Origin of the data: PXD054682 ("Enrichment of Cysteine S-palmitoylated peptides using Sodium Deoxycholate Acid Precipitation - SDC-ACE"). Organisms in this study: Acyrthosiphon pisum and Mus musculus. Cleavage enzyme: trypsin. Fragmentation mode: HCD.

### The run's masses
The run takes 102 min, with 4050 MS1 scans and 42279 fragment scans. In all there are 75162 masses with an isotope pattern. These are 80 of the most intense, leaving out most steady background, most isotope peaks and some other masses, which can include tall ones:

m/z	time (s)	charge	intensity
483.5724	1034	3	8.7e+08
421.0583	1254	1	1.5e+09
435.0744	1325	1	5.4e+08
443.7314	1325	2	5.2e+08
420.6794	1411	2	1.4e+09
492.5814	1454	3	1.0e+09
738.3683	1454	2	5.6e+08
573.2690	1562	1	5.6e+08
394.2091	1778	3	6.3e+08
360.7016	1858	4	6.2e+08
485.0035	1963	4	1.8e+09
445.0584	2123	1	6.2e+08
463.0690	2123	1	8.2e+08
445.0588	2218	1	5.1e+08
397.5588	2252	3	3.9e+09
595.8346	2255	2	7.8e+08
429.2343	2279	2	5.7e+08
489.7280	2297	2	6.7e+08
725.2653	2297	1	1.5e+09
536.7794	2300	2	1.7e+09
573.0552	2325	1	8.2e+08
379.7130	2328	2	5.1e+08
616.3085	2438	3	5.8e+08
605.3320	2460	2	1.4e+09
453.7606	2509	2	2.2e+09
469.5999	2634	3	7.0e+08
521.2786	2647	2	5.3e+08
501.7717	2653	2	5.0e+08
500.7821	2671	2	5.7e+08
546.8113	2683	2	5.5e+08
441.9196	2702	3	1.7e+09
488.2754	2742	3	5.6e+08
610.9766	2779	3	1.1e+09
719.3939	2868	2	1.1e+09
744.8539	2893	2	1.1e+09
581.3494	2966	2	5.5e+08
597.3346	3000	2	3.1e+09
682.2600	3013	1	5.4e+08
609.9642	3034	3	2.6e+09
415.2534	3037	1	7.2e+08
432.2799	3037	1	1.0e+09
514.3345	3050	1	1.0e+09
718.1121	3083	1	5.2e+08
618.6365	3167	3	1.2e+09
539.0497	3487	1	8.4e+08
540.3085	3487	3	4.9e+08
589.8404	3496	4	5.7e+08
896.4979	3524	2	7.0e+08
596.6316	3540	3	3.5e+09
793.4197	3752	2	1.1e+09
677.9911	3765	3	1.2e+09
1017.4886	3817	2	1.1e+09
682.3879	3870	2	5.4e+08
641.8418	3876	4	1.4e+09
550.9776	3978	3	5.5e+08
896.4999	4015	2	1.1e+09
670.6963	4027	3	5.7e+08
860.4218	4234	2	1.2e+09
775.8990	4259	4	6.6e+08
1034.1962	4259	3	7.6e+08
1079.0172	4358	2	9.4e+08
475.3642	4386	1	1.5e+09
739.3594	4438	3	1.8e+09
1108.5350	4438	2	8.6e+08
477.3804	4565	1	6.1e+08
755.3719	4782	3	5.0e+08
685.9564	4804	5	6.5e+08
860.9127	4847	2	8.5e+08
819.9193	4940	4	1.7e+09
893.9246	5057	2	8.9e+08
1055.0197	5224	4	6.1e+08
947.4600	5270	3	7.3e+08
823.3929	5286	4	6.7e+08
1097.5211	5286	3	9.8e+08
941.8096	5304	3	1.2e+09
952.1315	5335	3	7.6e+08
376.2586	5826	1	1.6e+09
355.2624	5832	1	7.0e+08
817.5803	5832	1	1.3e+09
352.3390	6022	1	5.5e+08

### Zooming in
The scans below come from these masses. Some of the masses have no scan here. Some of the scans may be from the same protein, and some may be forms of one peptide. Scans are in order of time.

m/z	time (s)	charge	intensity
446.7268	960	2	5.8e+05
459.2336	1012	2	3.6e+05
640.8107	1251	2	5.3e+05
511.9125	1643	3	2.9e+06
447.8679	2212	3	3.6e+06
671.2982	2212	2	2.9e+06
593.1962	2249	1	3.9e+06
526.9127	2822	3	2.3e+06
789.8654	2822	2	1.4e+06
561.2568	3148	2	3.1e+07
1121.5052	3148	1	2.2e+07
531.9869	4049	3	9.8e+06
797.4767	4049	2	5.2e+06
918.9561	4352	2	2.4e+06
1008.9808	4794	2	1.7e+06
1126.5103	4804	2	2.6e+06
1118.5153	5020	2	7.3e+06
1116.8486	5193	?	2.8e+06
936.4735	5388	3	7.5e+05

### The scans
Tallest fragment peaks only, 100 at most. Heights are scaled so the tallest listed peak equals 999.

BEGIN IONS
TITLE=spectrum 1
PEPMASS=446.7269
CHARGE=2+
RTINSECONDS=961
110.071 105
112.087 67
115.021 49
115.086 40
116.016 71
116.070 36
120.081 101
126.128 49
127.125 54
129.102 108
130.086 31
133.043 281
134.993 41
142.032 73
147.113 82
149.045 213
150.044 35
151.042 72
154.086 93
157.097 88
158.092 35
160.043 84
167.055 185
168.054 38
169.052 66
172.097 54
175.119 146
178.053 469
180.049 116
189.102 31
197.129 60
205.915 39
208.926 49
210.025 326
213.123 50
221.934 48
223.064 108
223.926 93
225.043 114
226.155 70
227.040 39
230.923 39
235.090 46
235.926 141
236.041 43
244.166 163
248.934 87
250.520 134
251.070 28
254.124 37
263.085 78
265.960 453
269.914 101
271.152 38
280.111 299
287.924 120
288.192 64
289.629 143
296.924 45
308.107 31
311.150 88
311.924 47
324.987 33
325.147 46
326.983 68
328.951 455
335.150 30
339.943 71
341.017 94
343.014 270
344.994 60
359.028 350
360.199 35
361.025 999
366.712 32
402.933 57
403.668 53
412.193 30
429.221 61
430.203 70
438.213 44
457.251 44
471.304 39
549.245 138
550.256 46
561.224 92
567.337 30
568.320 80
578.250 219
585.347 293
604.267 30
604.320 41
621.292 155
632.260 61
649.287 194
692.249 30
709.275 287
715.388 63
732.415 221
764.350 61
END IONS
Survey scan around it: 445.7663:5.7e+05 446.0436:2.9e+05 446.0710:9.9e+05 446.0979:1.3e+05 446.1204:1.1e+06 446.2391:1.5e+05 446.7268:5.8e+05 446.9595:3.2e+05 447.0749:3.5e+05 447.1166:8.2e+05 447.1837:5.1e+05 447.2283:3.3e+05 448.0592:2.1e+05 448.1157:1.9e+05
Assignments:
147.113 → y1
244.166 → y2
471.304 → y4
585.347 → y5
732.415 → y6
366.712 → y6 2+
308.107 → b2
578.250 → b4
289.629 → b4 2+
649.287 → b5
325.147 → b5 2+
129.102 → y1-H2O
130.086 → y1-NH3
226.155 → y2-H2O
568.320 → y5-NH3
715.388 → y6-NH3
561.224 → b4-NH3
632.260 → b5-NH3
133.043 → a1
280.111 → a2
550.256 → a4
621.292 → a5
438.213 → precursor-NH3 2+
112.087 → imm(R-NH3)
120.081 → imm(F)
Possible identities:
#1 C(cam)FNRAPK: 99%

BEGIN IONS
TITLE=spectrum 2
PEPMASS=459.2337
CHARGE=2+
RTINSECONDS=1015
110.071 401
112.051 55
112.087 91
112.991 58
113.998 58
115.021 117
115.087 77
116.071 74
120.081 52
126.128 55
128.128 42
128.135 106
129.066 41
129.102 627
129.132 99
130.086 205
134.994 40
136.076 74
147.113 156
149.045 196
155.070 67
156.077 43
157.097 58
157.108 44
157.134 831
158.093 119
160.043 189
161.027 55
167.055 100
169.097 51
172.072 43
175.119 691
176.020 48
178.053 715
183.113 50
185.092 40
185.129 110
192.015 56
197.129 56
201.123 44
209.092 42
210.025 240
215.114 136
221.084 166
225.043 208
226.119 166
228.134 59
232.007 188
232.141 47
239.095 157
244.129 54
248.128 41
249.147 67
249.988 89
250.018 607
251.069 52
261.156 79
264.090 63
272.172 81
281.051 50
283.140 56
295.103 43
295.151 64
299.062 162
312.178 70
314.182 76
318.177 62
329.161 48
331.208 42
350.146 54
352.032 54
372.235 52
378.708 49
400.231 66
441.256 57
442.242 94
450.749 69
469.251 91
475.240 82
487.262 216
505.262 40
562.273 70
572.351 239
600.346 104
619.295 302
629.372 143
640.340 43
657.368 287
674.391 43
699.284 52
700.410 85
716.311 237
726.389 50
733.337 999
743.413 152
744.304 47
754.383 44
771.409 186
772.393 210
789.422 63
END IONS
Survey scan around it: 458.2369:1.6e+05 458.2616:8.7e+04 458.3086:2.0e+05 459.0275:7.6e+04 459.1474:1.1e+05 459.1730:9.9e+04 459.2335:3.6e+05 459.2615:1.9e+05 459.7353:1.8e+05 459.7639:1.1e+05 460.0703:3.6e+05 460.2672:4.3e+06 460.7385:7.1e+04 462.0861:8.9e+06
Assignments:
175.119 → y1
312.178 → y2
475.240 → y3
562.273 → y4
619.295 → y5
733.337 → y6
185.129 → b2
157.108 → y1-H2O
158.093 → y1-NH3
295.151 → y2-NH3
716.311 → y6-NH3
157.134 → a2
110.071 → imm(H)
112.087 → imm(R-NH3)
136.076 → imm(Y)
Possible identities:
#1 AINGSYHR: 99%

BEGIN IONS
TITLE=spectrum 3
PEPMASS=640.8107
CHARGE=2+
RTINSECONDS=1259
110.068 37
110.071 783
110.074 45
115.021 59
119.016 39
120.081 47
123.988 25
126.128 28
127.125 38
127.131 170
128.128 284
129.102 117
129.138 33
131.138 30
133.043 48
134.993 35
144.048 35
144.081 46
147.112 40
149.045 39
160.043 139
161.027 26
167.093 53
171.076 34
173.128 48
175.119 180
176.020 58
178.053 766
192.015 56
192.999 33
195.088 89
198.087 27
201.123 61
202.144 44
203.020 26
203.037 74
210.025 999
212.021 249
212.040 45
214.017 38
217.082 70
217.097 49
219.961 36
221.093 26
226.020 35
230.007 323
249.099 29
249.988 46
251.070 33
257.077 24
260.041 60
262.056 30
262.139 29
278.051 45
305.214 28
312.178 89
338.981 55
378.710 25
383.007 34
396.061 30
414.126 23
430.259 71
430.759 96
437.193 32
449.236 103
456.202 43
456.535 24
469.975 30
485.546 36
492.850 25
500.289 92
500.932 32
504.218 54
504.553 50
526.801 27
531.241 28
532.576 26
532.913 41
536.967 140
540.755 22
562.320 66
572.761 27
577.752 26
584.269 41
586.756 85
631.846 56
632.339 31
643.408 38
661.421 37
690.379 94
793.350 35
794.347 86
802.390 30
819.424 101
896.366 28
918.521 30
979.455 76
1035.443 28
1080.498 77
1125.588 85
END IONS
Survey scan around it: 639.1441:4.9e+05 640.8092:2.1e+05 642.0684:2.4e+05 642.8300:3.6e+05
Assignments:
175.119 → y1
312.178 → y2
449.236 → y3
562.320 → y4
690.379 → y5
819.424 → y6
979.455 → y7
1080.498 → y8
540.755 → y8 2+
584.269 → y9 2+
201.123 → b2
802.390 → y6-NH3
173.128 → a2
110.071 → imm(H)
133.043 → imm(C(cam))
Possible identities:
#1 LSTC(cam)EQLHHR: 99%

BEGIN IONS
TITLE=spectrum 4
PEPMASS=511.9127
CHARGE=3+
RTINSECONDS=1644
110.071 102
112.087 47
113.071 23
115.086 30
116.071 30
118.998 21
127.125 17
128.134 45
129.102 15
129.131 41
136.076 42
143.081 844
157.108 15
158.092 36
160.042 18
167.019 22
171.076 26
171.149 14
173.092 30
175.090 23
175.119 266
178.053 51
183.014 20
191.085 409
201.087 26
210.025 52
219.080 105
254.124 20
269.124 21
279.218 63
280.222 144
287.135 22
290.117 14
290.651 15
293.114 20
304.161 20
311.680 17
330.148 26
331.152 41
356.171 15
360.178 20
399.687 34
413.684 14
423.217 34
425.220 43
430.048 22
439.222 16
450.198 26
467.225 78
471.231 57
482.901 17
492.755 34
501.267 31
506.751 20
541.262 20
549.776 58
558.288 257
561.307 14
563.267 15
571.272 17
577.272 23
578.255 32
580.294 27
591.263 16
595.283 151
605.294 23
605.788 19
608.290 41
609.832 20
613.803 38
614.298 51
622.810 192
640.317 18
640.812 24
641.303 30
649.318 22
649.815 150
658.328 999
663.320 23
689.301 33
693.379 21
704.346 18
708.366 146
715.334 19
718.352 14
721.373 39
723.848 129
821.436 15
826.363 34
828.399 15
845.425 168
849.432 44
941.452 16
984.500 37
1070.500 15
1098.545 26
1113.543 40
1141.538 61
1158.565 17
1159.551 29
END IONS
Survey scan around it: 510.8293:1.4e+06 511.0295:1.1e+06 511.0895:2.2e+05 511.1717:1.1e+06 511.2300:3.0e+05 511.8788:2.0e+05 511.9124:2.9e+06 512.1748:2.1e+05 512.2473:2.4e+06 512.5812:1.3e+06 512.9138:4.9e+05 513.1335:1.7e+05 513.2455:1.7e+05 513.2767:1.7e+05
Assignments:
175.119 → y1
304.161 → y2
467.225 → y3
595.283 → y4
708.366 → y5
845.425 → y6
423.217 → y6 2+
501.267 → y7 2+
558.288 → y8 2+
622.810 → y9 2+
658.328 → y10 2+
439.222 → y10 3+
723.848 → y11 2+
482.901 → y11 3+
219.080 → b2
290.117 → b3
689.301 → b6
826.363 → b7
413.684 → b7 2+
157.108 → y1-H2O
158.092 → y1-NH3
287.135 → y2-NH3
450.198 → y3-NH3
577.272 → y4-H2O
578.255 → y4-NH3
828.399 → y6-NH3
984.500 → y7-NH3
492.755 → y7-NH3 2+
1098.545 → y8-NH3
549.776 → y8-NH3 2+
613.803 → y9-H2O 2+
614.298 → y9-NH3 2+
649.318 → y10-H2O 2+
649.815 → y10-NH3 2+
715.334 → y11-NH3 2+
191.085 → a2
173.092 → internal AE-CO
201.087 → internal AE
293.114 → internal YE
471.231 → internal AENR
110.071 → imm(H)
112.087 → imm(R-NH3)
136.076 → imm(Y)
Possible identities:
#1 SMAENRHLQYER: 99%

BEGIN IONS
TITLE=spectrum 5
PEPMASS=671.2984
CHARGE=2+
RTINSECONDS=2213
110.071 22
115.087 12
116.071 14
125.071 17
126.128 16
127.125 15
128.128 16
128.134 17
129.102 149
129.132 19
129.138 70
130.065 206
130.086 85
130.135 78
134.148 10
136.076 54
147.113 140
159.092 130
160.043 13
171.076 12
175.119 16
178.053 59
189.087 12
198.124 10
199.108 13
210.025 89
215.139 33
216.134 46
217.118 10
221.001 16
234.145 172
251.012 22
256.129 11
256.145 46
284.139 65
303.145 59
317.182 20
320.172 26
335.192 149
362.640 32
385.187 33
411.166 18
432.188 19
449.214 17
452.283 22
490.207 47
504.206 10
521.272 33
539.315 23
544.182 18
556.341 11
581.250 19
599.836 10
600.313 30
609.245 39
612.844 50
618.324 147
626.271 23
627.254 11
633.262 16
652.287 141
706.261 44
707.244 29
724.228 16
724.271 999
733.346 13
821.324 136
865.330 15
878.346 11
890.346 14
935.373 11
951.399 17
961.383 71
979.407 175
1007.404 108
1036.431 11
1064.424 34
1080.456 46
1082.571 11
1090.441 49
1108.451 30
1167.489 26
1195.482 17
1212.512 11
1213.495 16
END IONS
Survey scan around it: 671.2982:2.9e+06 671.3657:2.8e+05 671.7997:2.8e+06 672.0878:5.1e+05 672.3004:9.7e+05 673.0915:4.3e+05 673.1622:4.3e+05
Assignments:
147.113 → y1
234.145 → y2
335.192 → y3
521.272 → y4
618.324 → y5
733.346 → y6
320.172 → b2
449.214 → b3
609.245 → b4
724.271 → b5
362.640 → b5 2+
821.324 → b6
411.166 → b6 2+
1007.404 → b7
504.206 → b7 2+
1108.451 → b8
1195.482 → b9
129.102 → y1-H2O
130.086 → y1-NH3
216.134 → y2-H2O
217.118 → y2-NH3
317.182 → y3-H2O
600.313 → y5-H2O
581.250 → y9-NH3 2+
303.145 → b2-NH3
432.188 → b3-NH3
706.261 → b5-H2O
707.244 → b5-NH3
1090.441 → b8-H2O
979.407 → a7
1080.456 → a8
1167.489 → a9
171.076 → internal TS-H2O
189.087 → internal TS
256.145 → internal PW-CO
284.139 → internal PW
385.187 → internal PWT
136.076 → imm(Y)
159.092 → imm(W)
Possible identities:
#1 YREC(cam)DPWTSK: 99%

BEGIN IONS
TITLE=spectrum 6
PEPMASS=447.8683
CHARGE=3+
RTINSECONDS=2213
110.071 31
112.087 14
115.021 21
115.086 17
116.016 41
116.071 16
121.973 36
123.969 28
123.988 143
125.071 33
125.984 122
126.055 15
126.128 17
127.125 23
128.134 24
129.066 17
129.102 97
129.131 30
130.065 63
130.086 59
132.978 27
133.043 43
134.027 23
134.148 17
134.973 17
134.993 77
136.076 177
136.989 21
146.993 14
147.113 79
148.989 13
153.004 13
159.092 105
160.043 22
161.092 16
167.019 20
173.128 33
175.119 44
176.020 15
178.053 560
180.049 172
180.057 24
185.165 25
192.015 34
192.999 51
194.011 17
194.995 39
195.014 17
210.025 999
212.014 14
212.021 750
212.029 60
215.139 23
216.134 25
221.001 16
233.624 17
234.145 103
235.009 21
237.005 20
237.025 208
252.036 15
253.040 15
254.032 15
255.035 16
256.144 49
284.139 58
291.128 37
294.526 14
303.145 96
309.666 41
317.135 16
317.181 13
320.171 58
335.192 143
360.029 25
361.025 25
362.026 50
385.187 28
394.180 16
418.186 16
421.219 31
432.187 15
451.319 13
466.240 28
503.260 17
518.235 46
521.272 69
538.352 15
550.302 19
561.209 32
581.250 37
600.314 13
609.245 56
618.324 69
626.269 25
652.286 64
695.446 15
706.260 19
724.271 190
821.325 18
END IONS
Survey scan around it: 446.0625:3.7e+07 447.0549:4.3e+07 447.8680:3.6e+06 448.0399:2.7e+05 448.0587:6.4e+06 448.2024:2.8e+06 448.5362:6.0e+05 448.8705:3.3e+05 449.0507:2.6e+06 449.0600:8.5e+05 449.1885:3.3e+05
The same neutral mass as scan 5, in a different charge state and at about the same time. Shared peaks include that scan's b4, b5, b6, y1, y2, y3, y4 and y5.
Assignments:
147.113 → y1
234.145 → y2
335.192 → y3
521.272 → y4
618.324 → y5
309.666 → y5 2+
320.171 → b2
609.245 → b4
724.271 → b5
821.325 → b6
129.102 → y1-H2O
130.086 → y1-NH3
216.134 → y2-H2O
317.181 → y3-H2O
503.260 → y4-H2O
600.314 → y5-H2O
581.250 → y9-NH3 2+
303.145 → b2-NH3
432.187 → b3-NH3
706.260 → b5-H2O
421.219 → a3
385.187 → internal PWT
561.209 → internal REC(cam)D
112.087 → imm(R-NH3)
133.043 → imm(C(cam))
136.076 → imm(Y)
Possible identities:
#1 YREC(cam)DPWTSK: 99%

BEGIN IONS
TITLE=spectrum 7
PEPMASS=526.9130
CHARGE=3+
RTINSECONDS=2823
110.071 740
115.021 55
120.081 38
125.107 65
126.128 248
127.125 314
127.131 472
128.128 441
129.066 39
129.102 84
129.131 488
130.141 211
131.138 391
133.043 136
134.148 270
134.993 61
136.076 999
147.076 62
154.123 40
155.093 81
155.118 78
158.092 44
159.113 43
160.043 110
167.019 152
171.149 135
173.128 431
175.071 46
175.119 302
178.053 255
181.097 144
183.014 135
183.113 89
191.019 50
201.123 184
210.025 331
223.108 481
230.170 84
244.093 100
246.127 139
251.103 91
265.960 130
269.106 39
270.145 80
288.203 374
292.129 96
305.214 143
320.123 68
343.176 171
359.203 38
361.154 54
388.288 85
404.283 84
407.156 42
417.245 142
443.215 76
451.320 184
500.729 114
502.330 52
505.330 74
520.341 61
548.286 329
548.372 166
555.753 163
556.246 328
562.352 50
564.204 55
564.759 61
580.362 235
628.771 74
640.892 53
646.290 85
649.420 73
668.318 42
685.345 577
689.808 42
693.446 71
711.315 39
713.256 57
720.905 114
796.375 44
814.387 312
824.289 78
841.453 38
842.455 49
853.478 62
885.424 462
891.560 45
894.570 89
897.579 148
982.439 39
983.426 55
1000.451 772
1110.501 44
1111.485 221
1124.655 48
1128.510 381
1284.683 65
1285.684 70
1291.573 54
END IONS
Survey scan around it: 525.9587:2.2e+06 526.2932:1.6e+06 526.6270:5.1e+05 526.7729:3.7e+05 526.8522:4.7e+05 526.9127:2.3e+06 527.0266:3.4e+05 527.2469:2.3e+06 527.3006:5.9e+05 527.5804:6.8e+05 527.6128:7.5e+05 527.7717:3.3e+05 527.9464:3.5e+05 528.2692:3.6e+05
Assignments:
175.119 → y1
288.203 → y2
417.245 → y3
548.286 → y4
685.345 → y5
343.176 → y5 2+
814.387 → y6
885.424 → y7
443.215 → y7 2+
1000.451 → y8
500.729 → y8 2+
1128.510 → y9
564.759 → y9 2+
1291.573 → y10
646.290 → y10 2+
689.808 → y11 2+
201.123 → b2
158.092 → y1-NH3
668.318 → y5-NH3
796.375 → y6-H2O
982.439 → y8-H2O
983.426 → y8-NH3
1110.501 → y9-H2O
1111.485 → y9-NH3
555.753 → y9-H2O 2+
556.246 → y9-NH3 2+
183.113 → b2-H2O
270.145 → b3-H2O
173.128 → a2
147.076 → internal SS-CO
175.071 → internal SS
223.108 → internal SY-CO
244.093 → internal QD
251.103 → internal SY
269.106 → internal HM
292.129 → internal YQ
407.156 → internal YQD
110.071 → imm(H)
136.076 → imm(Y)
Possible identities:
#1 LSSYQDAEHMEIR: 99%

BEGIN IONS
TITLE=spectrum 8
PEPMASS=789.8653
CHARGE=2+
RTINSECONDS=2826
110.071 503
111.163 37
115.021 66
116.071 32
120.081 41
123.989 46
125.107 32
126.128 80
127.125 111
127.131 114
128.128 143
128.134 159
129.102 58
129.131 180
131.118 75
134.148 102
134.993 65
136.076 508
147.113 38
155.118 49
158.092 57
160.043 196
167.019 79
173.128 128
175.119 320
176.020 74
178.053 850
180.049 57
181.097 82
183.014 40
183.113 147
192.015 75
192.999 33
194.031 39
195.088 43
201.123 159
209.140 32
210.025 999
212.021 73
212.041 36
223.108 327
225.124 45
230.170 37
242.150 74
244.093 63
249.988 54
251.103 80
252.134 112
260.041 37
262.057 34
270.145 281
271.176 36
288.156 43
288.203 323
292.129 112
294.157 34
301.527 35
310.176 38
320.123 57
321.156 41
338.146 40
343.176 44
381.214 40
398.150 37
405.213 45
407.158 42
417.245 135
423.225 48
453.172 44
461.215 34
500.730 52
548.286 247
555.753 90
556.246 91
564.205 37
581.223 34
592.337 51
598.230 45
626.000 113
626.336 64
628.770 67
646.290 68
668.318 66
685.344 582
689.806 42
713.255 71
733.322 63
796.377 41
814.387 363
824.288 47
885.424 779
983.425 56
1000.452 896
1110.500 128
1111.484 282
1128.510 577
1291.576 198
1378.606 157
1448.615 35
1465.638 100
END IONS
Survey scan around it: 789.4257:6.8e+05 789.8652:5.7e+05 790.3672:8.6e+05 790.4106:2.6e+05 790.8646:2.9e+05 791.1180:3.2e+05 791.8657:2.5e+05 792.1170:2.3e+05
Same neutral mass as scan 7, in a different charge state and at about the same time. Shared peaks include scan 7's y6, y7, y8, y8 2+, y9, y10, y10 2+ and y11 2+.
Assignments:
175.119 → y1
288.203 → y2
417.245 → y3
548.286 → y4
685.344 → y5
814.387 → y6
885.424 → y7
1000.452 → y8
500.730 → y8 2+
1128.510 → y9
1291.576 → y10
646.290 → y10 2+
1378.606 → y11
689.806 → y11 2+
1465.638 → y12
733.322 → y12 2+
201.123 → b2
288.156 → b3
158.092 → y1-NH3
271.176 → y2-NH3
668.318 → y5-NH3
796.377 → y6-H2O
983.425 → y8-NH3
1110.500 → y9-H2O
1111.484 → y9-NH3
555.753 → y9-H2O 2+
556.246 → y9-NH3 2+
1448.615 → y12-NH3
183.113 → b2-H2O
270.145 → b3-H2O
173.128 → a2
223.108 → internal SY-CO
244.093 → internal QD
251.103 → internal SY
292.129 → internal YQ
338.146 → internal AEH
398.150 → internal EHM
407.158 → internal YQD
453.172 → internal DAEH
110.071 → imm(H)
136.076 → imm(Y)
Possible identities:
#1 LSSYQDAEHMEIR: 99%

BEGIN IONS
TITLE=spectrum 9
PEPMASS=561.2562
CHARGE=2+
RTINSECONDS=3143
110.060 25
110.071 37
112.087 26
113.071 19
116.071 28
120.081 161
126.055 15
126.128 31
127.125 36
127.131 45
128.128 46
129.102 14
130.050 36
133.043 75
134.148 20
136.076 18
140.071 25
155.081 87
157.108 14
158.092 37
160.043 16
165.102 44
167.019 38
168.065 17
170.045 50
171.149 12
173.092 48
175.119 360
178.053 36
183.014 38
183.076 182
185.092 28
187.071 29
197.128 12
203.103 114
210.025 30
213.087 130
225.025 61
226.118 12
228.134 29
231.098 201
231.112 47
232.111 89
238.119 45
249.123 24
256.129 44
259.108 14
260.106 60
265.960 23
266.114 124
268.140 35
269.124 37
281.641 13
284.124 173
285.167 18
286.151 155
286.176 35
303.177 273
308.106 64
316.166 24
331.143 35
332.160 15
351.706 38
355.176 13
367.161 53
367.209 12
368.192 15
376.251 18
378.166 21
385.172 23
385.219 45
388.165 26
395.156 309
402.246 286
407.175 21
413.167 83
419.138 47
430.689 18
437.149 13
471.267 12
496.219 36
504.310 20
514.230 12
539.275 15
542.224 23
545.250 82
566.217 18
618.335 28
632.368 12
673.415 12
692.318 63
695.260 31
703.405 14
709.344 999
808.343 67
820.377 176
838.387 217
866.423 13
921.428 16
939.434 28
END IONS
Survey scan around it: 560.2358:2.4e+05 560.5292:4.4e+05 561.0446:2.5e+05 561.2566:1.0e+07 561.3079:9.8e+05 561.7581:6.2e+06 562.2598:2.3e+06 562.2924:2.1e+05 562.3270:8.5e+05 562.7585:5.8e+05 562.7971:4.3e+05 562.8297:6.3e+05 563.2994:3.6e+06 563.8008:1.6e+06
Assignments:
175.119 → y1
303.177 → y2
402.246 → y3
281.641 → y4 2+
709.344 → y5
355.176 → y5 2+
838.387 → y6
939.434 → y7
183.076 → b2
284.124 → b3
413.167 → b4
157.108 → y1-H2O
158.092 → y1-NH3
285.167 → y2-H2O
286.151 → y2-NH3
385.219 → y3-NH3
545.250 → y4-NH3
692.318 → y5-NH3
820.377 → y6-H2O
921.428 → y7-H2O
266.114 → b3-H2O
395.156 → b4-H2O
542.224 → b5-H2O
155.081 → a2
256.129 → a3
385.172 → a4
173.092 → internal AT
203.103 → internal TE-CO
213.087 → internal TE-H2O
228.134 → internal VQ
231.098 → internal TE
232.111 → internal C(cam)V-CO
260.106 → internal C(cam)V
308.106 → internal FC(cam)
378.166 → internal TEF
388.165 → internal C(cam)VQ
407.175 → internal FC(cam)V
419.138 → internal EFC(cam)-H2O
437.149 → internal EFC(cam)
112.087 → imm(R-NH3)
120.081 → imm(F)
133.043 → imm(C(cam))
Possible identities:
#1 (pyro)-QATEFC(cam)VQR: 99%

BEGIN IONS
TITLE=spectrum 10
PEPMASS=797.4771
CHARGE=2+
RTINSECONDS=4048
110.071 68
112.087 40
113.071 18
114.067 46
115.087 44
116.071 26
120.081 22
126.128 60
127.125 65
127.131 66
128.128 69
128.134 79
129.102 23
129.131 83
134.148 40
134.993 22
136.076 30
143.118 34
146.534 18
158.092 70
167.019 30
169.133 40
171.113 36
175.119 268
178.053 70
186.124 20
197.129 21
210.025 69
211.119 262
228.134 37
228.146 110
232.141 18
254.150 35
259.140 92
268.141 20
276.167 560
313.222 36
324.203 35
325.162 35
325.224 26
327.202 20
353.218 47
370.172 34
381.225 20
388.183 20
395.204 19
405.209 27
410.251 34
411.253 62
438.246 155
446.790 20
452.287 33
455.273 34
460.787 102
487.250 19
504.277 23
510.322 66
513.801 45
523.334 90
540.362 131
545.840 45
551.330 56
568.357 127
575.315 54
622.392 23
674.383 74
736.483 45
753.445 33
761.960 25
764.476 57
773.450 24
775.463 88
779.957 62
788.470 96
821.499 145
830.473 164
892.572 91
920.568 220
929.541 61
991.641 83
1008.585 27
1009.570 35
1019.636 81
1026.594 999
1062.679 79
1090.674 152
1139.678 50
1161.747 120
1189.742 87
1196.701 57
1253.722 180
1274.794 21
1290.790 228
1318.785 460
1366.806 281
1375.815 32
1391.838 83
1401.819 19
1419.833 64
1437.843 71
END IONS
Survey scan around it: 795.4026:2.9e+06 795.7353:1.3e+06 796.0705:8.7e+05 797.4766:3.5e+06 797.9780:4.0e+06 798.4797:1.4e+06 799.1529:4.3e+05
Assignments:
175.119 → y1
276.167 → y2
405.209 → y3
504.277 → y4
575.315 → y5
674.383 → y6
773.450 → y7
830.473 → y8
929.541 → y9
1026.594 → y10
513.801 → y10 2+
1139.678 → y11
1196.701 → y12
1253.722 → y13
1366.806 → y14
761.960 → y15 2+
228.146 → b2
455.273 → b5
568.357 → b6
764.476 → b8
821.499 → b9
411.253 → b9 2+
920.568 → b10
460.787 → b10 2+
1019.636 → b11
510.322 → b11 2+
1090.674 → b12
545.840 → b12 2+
1189.742 → b13
1318.785 → b14
1419.833 → b15
158.092 → y1-NH3
259.140 → y2-NH3
388.183 → y3-NH3
487.250 → y4-NH3
1008.585 → y10-H2O
1009.570 → y10-NH3
753.445 → y15-NH3 2+
211.119 → b2-NH3
324.203 → b3-NH3
381.225 → b4-NH3
438.246 → b5-NH3
551.330 → b6-NH3
1401.819 → b15-H2O
540.362 → a6
736.483 → a8
892.572 → a10
991.641 → a11
1062.679 → a12
1161.747 → a13
1290.790 → a14
1391.838 → a15
788.470 → precursor-H2O 2+
143.118 → internal LG-CO
169.133 → internal PV-CO
171.113 → internal LG
197.129 → internal PV
228.134 → internal LGG
254.150 → internal PVG
327.202 → internal GVVA
353.218 → internal PVGV
452.287 → internal PVGVV
112.087 → imm(R-NH3)
Possible identities:
#1 ARLGGIPVGVVAVETR: 99%

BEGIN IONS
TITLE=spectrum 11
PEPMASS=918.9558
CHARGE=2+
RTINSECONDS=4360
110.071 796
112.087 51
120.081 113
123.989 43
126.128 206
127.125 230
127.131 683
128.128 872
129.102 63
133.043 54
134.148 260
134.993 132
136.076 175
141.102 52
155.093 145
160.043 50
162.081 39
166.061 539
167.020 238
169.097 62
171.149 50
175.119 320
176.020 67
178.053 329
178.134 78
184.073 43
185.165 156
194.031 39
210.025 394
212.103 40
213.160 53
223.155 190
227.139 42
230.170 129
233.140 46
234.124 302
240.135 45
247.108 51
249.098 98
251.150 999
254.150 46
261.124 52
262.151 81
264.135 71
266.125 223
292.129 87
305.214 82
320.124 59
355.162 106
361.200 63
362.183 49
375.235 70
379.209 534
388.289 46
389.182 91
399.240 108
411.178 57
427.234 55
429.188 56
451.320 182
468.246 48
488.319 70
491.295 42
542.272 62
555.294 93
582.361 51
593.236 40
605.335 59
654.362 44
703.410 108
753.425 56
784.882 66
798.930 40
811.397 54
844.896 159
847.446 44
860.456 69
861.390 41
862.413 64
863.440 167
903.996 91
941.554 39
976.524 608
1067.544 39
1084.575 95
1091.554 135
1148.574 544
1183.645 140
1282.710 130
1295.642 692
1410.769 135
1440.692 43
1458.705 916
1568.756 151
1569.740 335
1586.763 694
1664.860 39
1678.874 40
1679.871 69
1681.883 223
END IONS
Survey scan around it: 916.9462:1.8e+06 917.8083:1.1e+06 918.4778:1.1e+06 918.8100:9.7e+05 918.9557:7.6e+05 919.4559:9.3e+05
Assignments:
175.119 → y1
262.151 → y2
375.235 → y3
488.319 → y4
703.410 → y6
863.440 → y7
976.524 → y8
1091.554 → y9
1148.574 → y10
1295.642 → y11
1458.705 → y12
1586.763 → y13
862.413 → y14 2+
251.150 → b2
379.209 → b3
542.272 → b4
861.390 → b7
1440.692 → y12-H2O
1568.756 → y13-H2O
1569.740 → y13-NH3
784.882 → y13-H2O 2+
233.140 → b2-H2O
361.200 → b3-H2O
362.183 → b3-NH3
223.155 → a2
264.135 → internal QY-CO
266.125 → internal HQ
292.129 → internal QY
320.124 → internal FGD
429.188 → internal HQY
110.071 → imm(H)
112.087 → imm(R-NH3)
120.081 → imm(F)
133.043 → imm(C(cam))
136.076 → imm(Y)
Possible identities:
#1 IHQYFGDLC(cam)SQLLSR: 99%

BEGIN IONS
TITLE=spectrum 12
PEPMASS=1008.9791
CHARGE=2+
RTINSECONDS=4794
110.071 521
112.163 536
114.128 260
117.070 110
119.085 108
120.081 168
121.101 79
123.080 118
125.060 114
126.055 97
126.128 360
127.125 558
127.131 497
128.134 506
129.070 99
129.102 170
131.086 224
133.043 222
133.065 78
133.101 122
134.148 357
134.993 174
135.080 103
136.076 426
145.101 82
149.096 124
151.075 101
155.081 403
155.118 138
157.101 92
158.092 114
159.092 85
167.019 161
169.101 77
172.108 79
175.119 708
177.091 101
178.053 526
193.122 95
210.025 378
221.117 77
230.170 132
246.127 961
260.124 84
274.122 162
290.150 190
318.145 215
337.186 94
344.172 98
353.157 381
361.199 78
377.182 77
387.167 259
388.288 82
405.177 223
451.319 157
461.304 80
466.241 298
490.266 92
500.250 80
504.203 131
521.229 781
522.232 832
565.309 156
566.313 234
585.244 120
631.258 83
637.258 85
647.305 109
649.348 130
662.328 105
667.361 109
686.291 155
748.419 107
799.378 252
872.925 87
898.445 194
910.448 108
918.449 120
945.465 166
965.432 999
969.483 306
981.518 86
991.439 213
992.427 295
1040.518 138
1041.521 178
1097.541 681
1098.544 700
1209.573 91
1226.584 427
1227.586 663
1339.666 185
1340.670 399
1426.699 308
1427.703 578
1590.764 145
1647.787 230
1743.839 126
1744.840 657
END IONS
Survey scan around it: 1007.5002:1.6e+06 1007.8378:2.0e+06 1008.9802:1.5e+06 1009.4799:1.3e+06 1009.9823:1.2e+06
Assignments:
175.119 → y1
585.244 → y4
686.291 → y5
799.378 → y6
898.445 → y7
969.483 → y8
1040.518 → y9
1097.541 → y10
1226.584 → y11
1339.666 → y12
1426.699 → y13
1743.839 → y16
274.122 → b2
158.092 → y1-NH3
133.043 → a1
246.127 → a2
318.145 → internal PGY
405.177 → internal PGYS
647.305 → internal PGYSLE
136.076 → imm(Y)
1041.521 → y9 isotope
1098.544 → y10 isotope
Possible identities:
#1 C(cam)LPGYSLEGAAVLTC(cam)YSR: 99%

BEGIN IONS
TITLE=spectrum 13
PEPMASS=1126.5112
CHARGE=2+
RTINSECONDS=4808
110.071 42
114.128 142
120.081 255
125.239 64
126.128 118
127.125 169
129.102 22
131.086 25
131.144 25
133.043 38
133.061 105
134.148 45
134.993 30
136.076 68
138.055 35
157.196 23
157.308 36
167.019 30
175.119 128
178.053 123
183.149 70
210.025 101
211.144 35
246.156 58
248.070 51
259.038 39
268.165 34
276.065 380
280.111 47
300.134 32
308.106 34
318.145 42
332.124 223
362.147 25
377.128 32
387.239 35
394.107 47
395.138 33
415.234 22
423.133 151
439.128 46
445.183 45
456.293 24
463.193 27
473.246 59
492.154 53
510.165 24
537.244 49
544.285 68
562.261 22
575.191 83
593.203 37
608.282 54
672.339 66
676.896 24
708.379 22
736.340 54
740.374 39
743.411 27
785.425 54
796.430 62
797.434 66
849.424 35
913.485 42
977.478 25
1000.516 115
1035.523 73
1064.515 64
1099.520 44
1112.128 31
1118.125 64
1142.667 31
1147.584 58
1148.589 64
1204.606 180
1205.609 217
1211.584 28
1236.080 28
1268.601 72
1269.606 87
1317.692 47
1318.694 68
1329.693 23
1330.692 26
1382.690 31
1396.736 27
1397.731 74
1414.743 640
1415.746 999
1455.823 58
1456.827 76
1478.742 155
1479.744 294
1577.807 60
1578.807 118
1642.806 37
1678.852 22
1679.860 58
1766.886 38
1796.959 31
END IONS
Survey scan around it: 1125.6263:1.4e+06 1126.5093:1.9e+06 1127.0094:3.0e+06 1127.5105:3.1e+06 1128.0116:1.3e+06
Assignments:
175.119 → y1
537.244 → y4
608.282 → y5
736.340 → y6
849.424 → y7
977.478 → y8
1064.515 → y9
1211.584 → y10
1268.601 → y11
1478.742 → y13
276.065 → b2
423.133 → b3
510.165 → b4
473.246 → y4-CH4SO
544.285 → y5-CH4SO
672.339 → y6-CH4SO
785.425 → y7-CH4SO
913.485 → y8-CH4SO
1000.516 → y9-CH4SO
1147.584 → y10-CH4SO
1204.606 → y11-CH4SO
1317.692 → y12-CH4SO
1414.743 → y13-CH4SO
1577.807 → y14-CH4SO
1678.852 → y15-CH4SO
492.154 → b4-H2O
593.203 → b5-H2O
248.070 → a2
395.138 → a3
268.165 → internal PLG
415.234 → internal PLGF
120.081 → imm(F)
133.043 → imm(C(cam))
136.076 → imm(Y)
1148.589 → y10-CH4SO isotope
1205.609 → y11-CH4SO isotope
1269.606 → y11 isotope
1318.694 → y12-CH4SO isotope
1415.746 → y13-CH4SO isotope
Possible identities:
#1 DC(cam)FSTYPLGFSQLQASQM(ox)R: 99%

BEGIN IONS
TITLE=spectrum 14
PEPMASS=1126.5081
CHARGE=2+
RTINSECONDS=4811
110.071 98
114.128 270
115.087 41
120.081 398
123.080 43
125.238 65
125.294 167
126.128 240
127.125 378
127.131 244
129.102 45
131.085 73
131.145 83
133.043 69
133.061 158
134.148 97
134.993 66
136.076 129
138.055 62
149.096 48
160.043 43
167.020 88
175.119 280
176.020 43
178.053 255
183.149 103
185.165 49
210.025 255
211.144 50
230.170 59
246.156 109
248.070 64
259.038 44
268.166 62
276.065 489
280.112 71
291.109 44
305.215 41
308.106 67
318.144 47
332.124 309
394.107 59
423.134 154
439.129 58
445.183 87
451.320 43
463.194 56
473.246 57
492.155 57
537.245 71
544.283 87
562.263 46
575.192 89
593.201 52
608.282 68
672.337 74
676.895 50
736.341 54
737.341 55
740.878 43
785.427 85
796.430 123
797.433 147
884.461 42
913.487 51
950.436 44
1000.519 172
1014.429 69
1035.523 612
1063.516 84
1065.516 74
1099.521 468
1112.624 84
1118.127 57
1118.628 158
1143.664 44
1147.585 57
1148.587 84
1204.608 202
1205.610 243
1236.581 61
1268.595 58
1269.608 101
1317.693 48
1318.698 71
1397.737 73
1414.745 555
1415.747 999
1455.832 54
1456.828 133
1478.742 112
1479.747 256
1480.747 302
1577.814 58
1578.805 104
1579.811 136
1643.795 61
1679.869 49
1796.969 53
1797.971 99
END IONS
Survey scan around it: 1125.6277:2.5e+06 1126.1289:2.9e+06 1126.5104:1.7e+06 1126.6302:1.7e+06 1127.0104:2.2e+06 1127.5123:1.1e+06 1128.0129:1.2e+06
The same precursor as scan 13 and at about the same time. Shared peaks include scan 13's b2, b3, y1, y4, y5, y6, y11 and y13.
Assignments:
175.119 → y1
537.245 → y4
608.282 → y5
736.341 → y6
1268.595 → y11
1478.742 → y13
276.065 → b2
423.134 → b3
473.246 → y4-CH4SO
544.283 → y5-CH4SO
785.427 → y7-CH4SO
913.487 → y8-CH4SO
1000.519 → y9-CH4SO
1147.585 → y10-CH4SO
1204.608 → y11-CH4SO
1317.693 → y12-CH4SO
1414.745 → y13-CH4SO
1577.814 → y14-CH4SO
492.155 → b4-H2O
593.201 → b5-H2O
248.070 → a2
120.081 → imm(F)
133.043 → imm(C(cam))
136.076 → imm(Y)
1205.610 → y11-CH4SO isotope
1318.698 → y12-CH4SO isotope
1578.805 → y14-CH4SO isotope
1579.811 → y14-CH4SO 2nd isotope
Possible identities:
#1 DC(cam)FSTYPLGFSQLQASQM(ox)R: 90%

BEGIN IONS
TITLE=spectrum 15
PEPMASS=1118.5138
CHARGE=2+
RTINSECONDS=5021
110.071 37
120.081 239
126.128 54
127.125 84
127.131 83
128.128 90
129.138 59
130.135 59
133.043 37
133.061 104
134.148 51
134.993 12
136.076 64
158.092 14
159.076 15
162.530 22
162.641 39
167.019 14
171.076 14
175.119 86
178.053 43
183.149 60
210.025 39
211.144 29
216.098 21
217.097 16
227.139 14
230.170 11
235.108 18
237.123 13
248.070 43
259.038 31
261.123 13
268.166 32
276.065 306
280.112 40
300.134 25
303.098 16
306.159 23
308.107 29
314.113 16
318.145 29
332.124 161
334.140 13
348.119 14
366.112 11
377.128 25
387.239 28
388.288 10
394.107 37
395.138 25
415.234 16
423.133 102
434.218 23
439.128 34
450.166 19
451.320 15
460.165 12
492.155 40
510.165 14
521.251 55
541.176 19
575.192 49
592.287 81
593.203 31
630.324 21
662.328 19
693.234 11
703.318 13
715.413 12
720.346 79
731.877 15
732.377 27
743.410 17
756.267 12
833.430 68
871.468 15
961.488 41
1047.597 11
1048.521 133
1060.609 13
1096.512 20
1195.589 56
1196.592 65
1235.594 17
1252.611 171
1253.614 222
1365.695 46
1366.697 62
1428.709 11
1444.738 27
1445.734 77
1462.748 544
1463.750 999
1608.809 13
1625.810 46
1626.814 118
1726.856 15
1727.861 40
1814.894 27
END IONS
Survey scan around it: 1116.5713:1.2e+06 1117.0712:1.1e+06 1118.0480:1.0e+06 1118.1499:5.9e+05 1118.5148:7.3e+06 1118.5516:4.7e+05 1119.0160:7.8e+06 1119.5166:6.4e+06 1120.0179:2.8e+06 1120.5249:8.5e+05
Against scan 14, the neutral mass is about 15.99 Da lighter. The peaks in common include that scan's b2, b3 and y1. Moved by the same mass: that scan's y4 to 521.251, y5 to 592.287, y6 to 720.346, y11 to 1252.611, y13 to 1462.748.
Assignments:
175.119 → y1
306.159 → y2
434.218 → y3
521.251 → y4
592.287 → y5
720.346 → y6
833.430 → y7
961.488 → y8
1048.521 → y9
1195.589 → y10
1252.611 → y11
1365.695 → y12
1462.748 → y13
731.877 → y13 2+
1625.810 → y14
1726.856 → y15
276.065 → b2
423.133 → b3
510.165 → b4
158.092 → y1-NH3
703.318 → y6-NH3
1235.594 → y11-NH3
1444.738 → y13-H2O
492.155 → b4-H2O
593.203 → b5-H2O
756.267 → b6-H2O
248.070 → a2
395.138 → a3
159.076 → internal AS
183.149 → internal PL-CO
211.144 → internal PL
216.098 → internal SQ
217.097 → internal FS-H2O
235.108 → internal FS
261.123 → internal YP
268.166 → internal PLG
280.112 → internal C(cam)F-CO
308.107 → internal C(cam)F
415.234 → internal PLGF
630.324 → internal PLGFSQ
120.081 → imm(F)
133.043 → imm(C(cam))
136.076 → imm(Y)
732.377 → y13 2+ isotope
1196.592 → y10 isotope
1253.614 → y11 isotope
1366.697 → y12 isotope
Possible identities:
#1 DC(cam)FSTYPLGFSQLQASQMR: 99%

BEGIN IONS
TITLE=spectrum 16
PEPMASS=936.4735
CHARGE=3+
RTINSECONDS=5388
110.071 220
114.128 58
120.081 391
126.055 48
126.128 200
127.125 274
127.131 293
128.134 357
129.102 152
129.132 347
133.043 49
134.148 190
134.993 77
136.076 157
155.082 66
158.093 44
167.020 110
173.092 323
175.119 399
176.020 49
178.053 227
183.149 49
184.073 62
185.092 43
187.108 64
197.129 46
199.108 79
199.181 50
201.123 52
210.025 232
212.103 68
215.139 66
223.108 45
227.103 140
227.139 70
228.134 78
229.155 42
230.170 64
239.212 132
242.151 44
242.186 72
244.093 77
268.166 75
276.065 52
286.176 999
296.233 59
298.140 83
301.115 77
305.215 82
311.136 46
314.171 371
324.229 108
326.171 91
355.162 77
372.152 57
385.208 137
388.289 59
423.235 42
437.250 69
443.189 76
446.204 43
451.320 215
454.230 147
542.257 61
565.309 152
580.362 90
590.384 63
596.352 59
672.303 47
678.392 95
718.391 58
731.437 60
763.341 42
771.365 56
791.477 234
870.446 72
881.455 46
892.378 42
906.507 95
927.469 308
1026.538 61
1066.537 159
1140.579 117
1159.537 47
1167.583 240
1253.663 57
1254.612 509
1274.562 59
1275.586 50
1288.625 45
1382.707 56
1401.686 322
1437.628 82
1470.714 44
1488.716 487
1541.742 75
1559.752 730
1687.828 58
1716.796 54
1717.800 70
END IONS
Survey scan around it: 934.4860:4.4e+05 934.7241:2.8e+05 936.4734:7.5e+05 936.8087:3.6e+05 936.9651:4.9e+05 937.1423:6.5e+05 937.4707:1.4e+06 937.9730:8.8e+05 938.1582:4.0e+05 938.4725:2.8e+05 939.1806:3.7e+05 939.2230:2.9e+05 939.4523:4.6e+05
Assignments:
175.119 → y1
423.235 → y3
870.446 → y7
927.469 → y8
1026.538 → y9
1140.579 → y10
1253.663 → y11
1382.707 → y12
244.093 → b2
301.115 → b3
372.152 → b4
443.189 → b5
542.257 → b6
158.093 → y1-NH3
120.081 → imm(F)
136.076 → imm(Y)
Possible identities:
#1 DQGAAVPNSFPEVIELNVGGQVYFTR: 99%

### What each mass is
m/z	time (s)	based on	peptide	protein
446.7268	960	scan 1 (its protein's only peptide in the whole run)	C(cam)FNRAPK	Myoz2 (rests on one peptide)
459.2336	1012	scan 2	AINGSYHR	Letmd1
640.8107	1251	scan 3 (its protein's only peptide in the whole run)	LSTC(cam)EQLHHR	Pigq (rests on one peptide)
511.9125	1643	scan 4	SMAENRHLQYER	Tmt1b
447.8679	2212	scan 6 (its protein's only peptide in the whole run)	YREC(cam)DPWTSK	Slc5a8 (rests on one peptide)
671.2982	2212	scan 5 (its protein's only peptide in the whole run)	YREC(cam)DPWTSK	Slc5a8 (rests on one peptide)
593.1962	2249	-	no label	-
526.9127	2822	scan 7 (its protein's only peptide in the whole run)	LSSYQDAEHMEIR	Btnl9 (rests on one peptide)
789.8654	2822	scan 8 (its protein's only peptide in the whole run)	LSSYQDAEHMEIR	Btnl9 (rests on one peptide)
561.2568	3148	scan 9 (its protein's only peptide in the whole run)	(pyro)-QATEFC(cam)VQR	Lipe (rests on one peptide)
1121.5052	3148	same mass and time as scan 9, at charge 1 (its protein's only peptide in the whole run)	(pyro)-QATEFC(cam)VQR	Lipe (rests on one peptide)
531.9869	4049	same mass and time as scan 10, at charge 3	ARLGGIPVGVVAVETR	Acaca
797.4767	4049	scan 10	ARLGGIPVGVVAVETR	Acaca
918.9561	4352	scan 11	IHQYFGDLC(cam)SQLLSR	Ugt3a2
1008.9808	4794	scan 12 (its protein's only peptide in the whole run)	C(cam)LPGYSLEGAAVLTC(cam)YSR	Sez6l2 (rests on one peptide)
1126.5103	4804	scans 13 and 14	DC(cam)FSTYPLGFSQLQASQM(ox)R	Letmd1
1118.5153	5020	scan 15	DC(cam)FSTYPLGFSQLQASQMR	Letmd1
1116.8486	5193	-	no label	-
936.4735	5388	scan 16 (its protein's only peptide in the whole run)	DQGAAVPNSFPEVIELNVGGQVYFTR	Kctd16 (rests on one peptide)

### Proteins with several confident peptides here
- Scans 2, 13, 14 and 15: 2 peptides of LETM1 domain-containing protein 1 (Letmd1, Q924L1). These scans cover residues 66-73 and 237-255 of its 360 residues.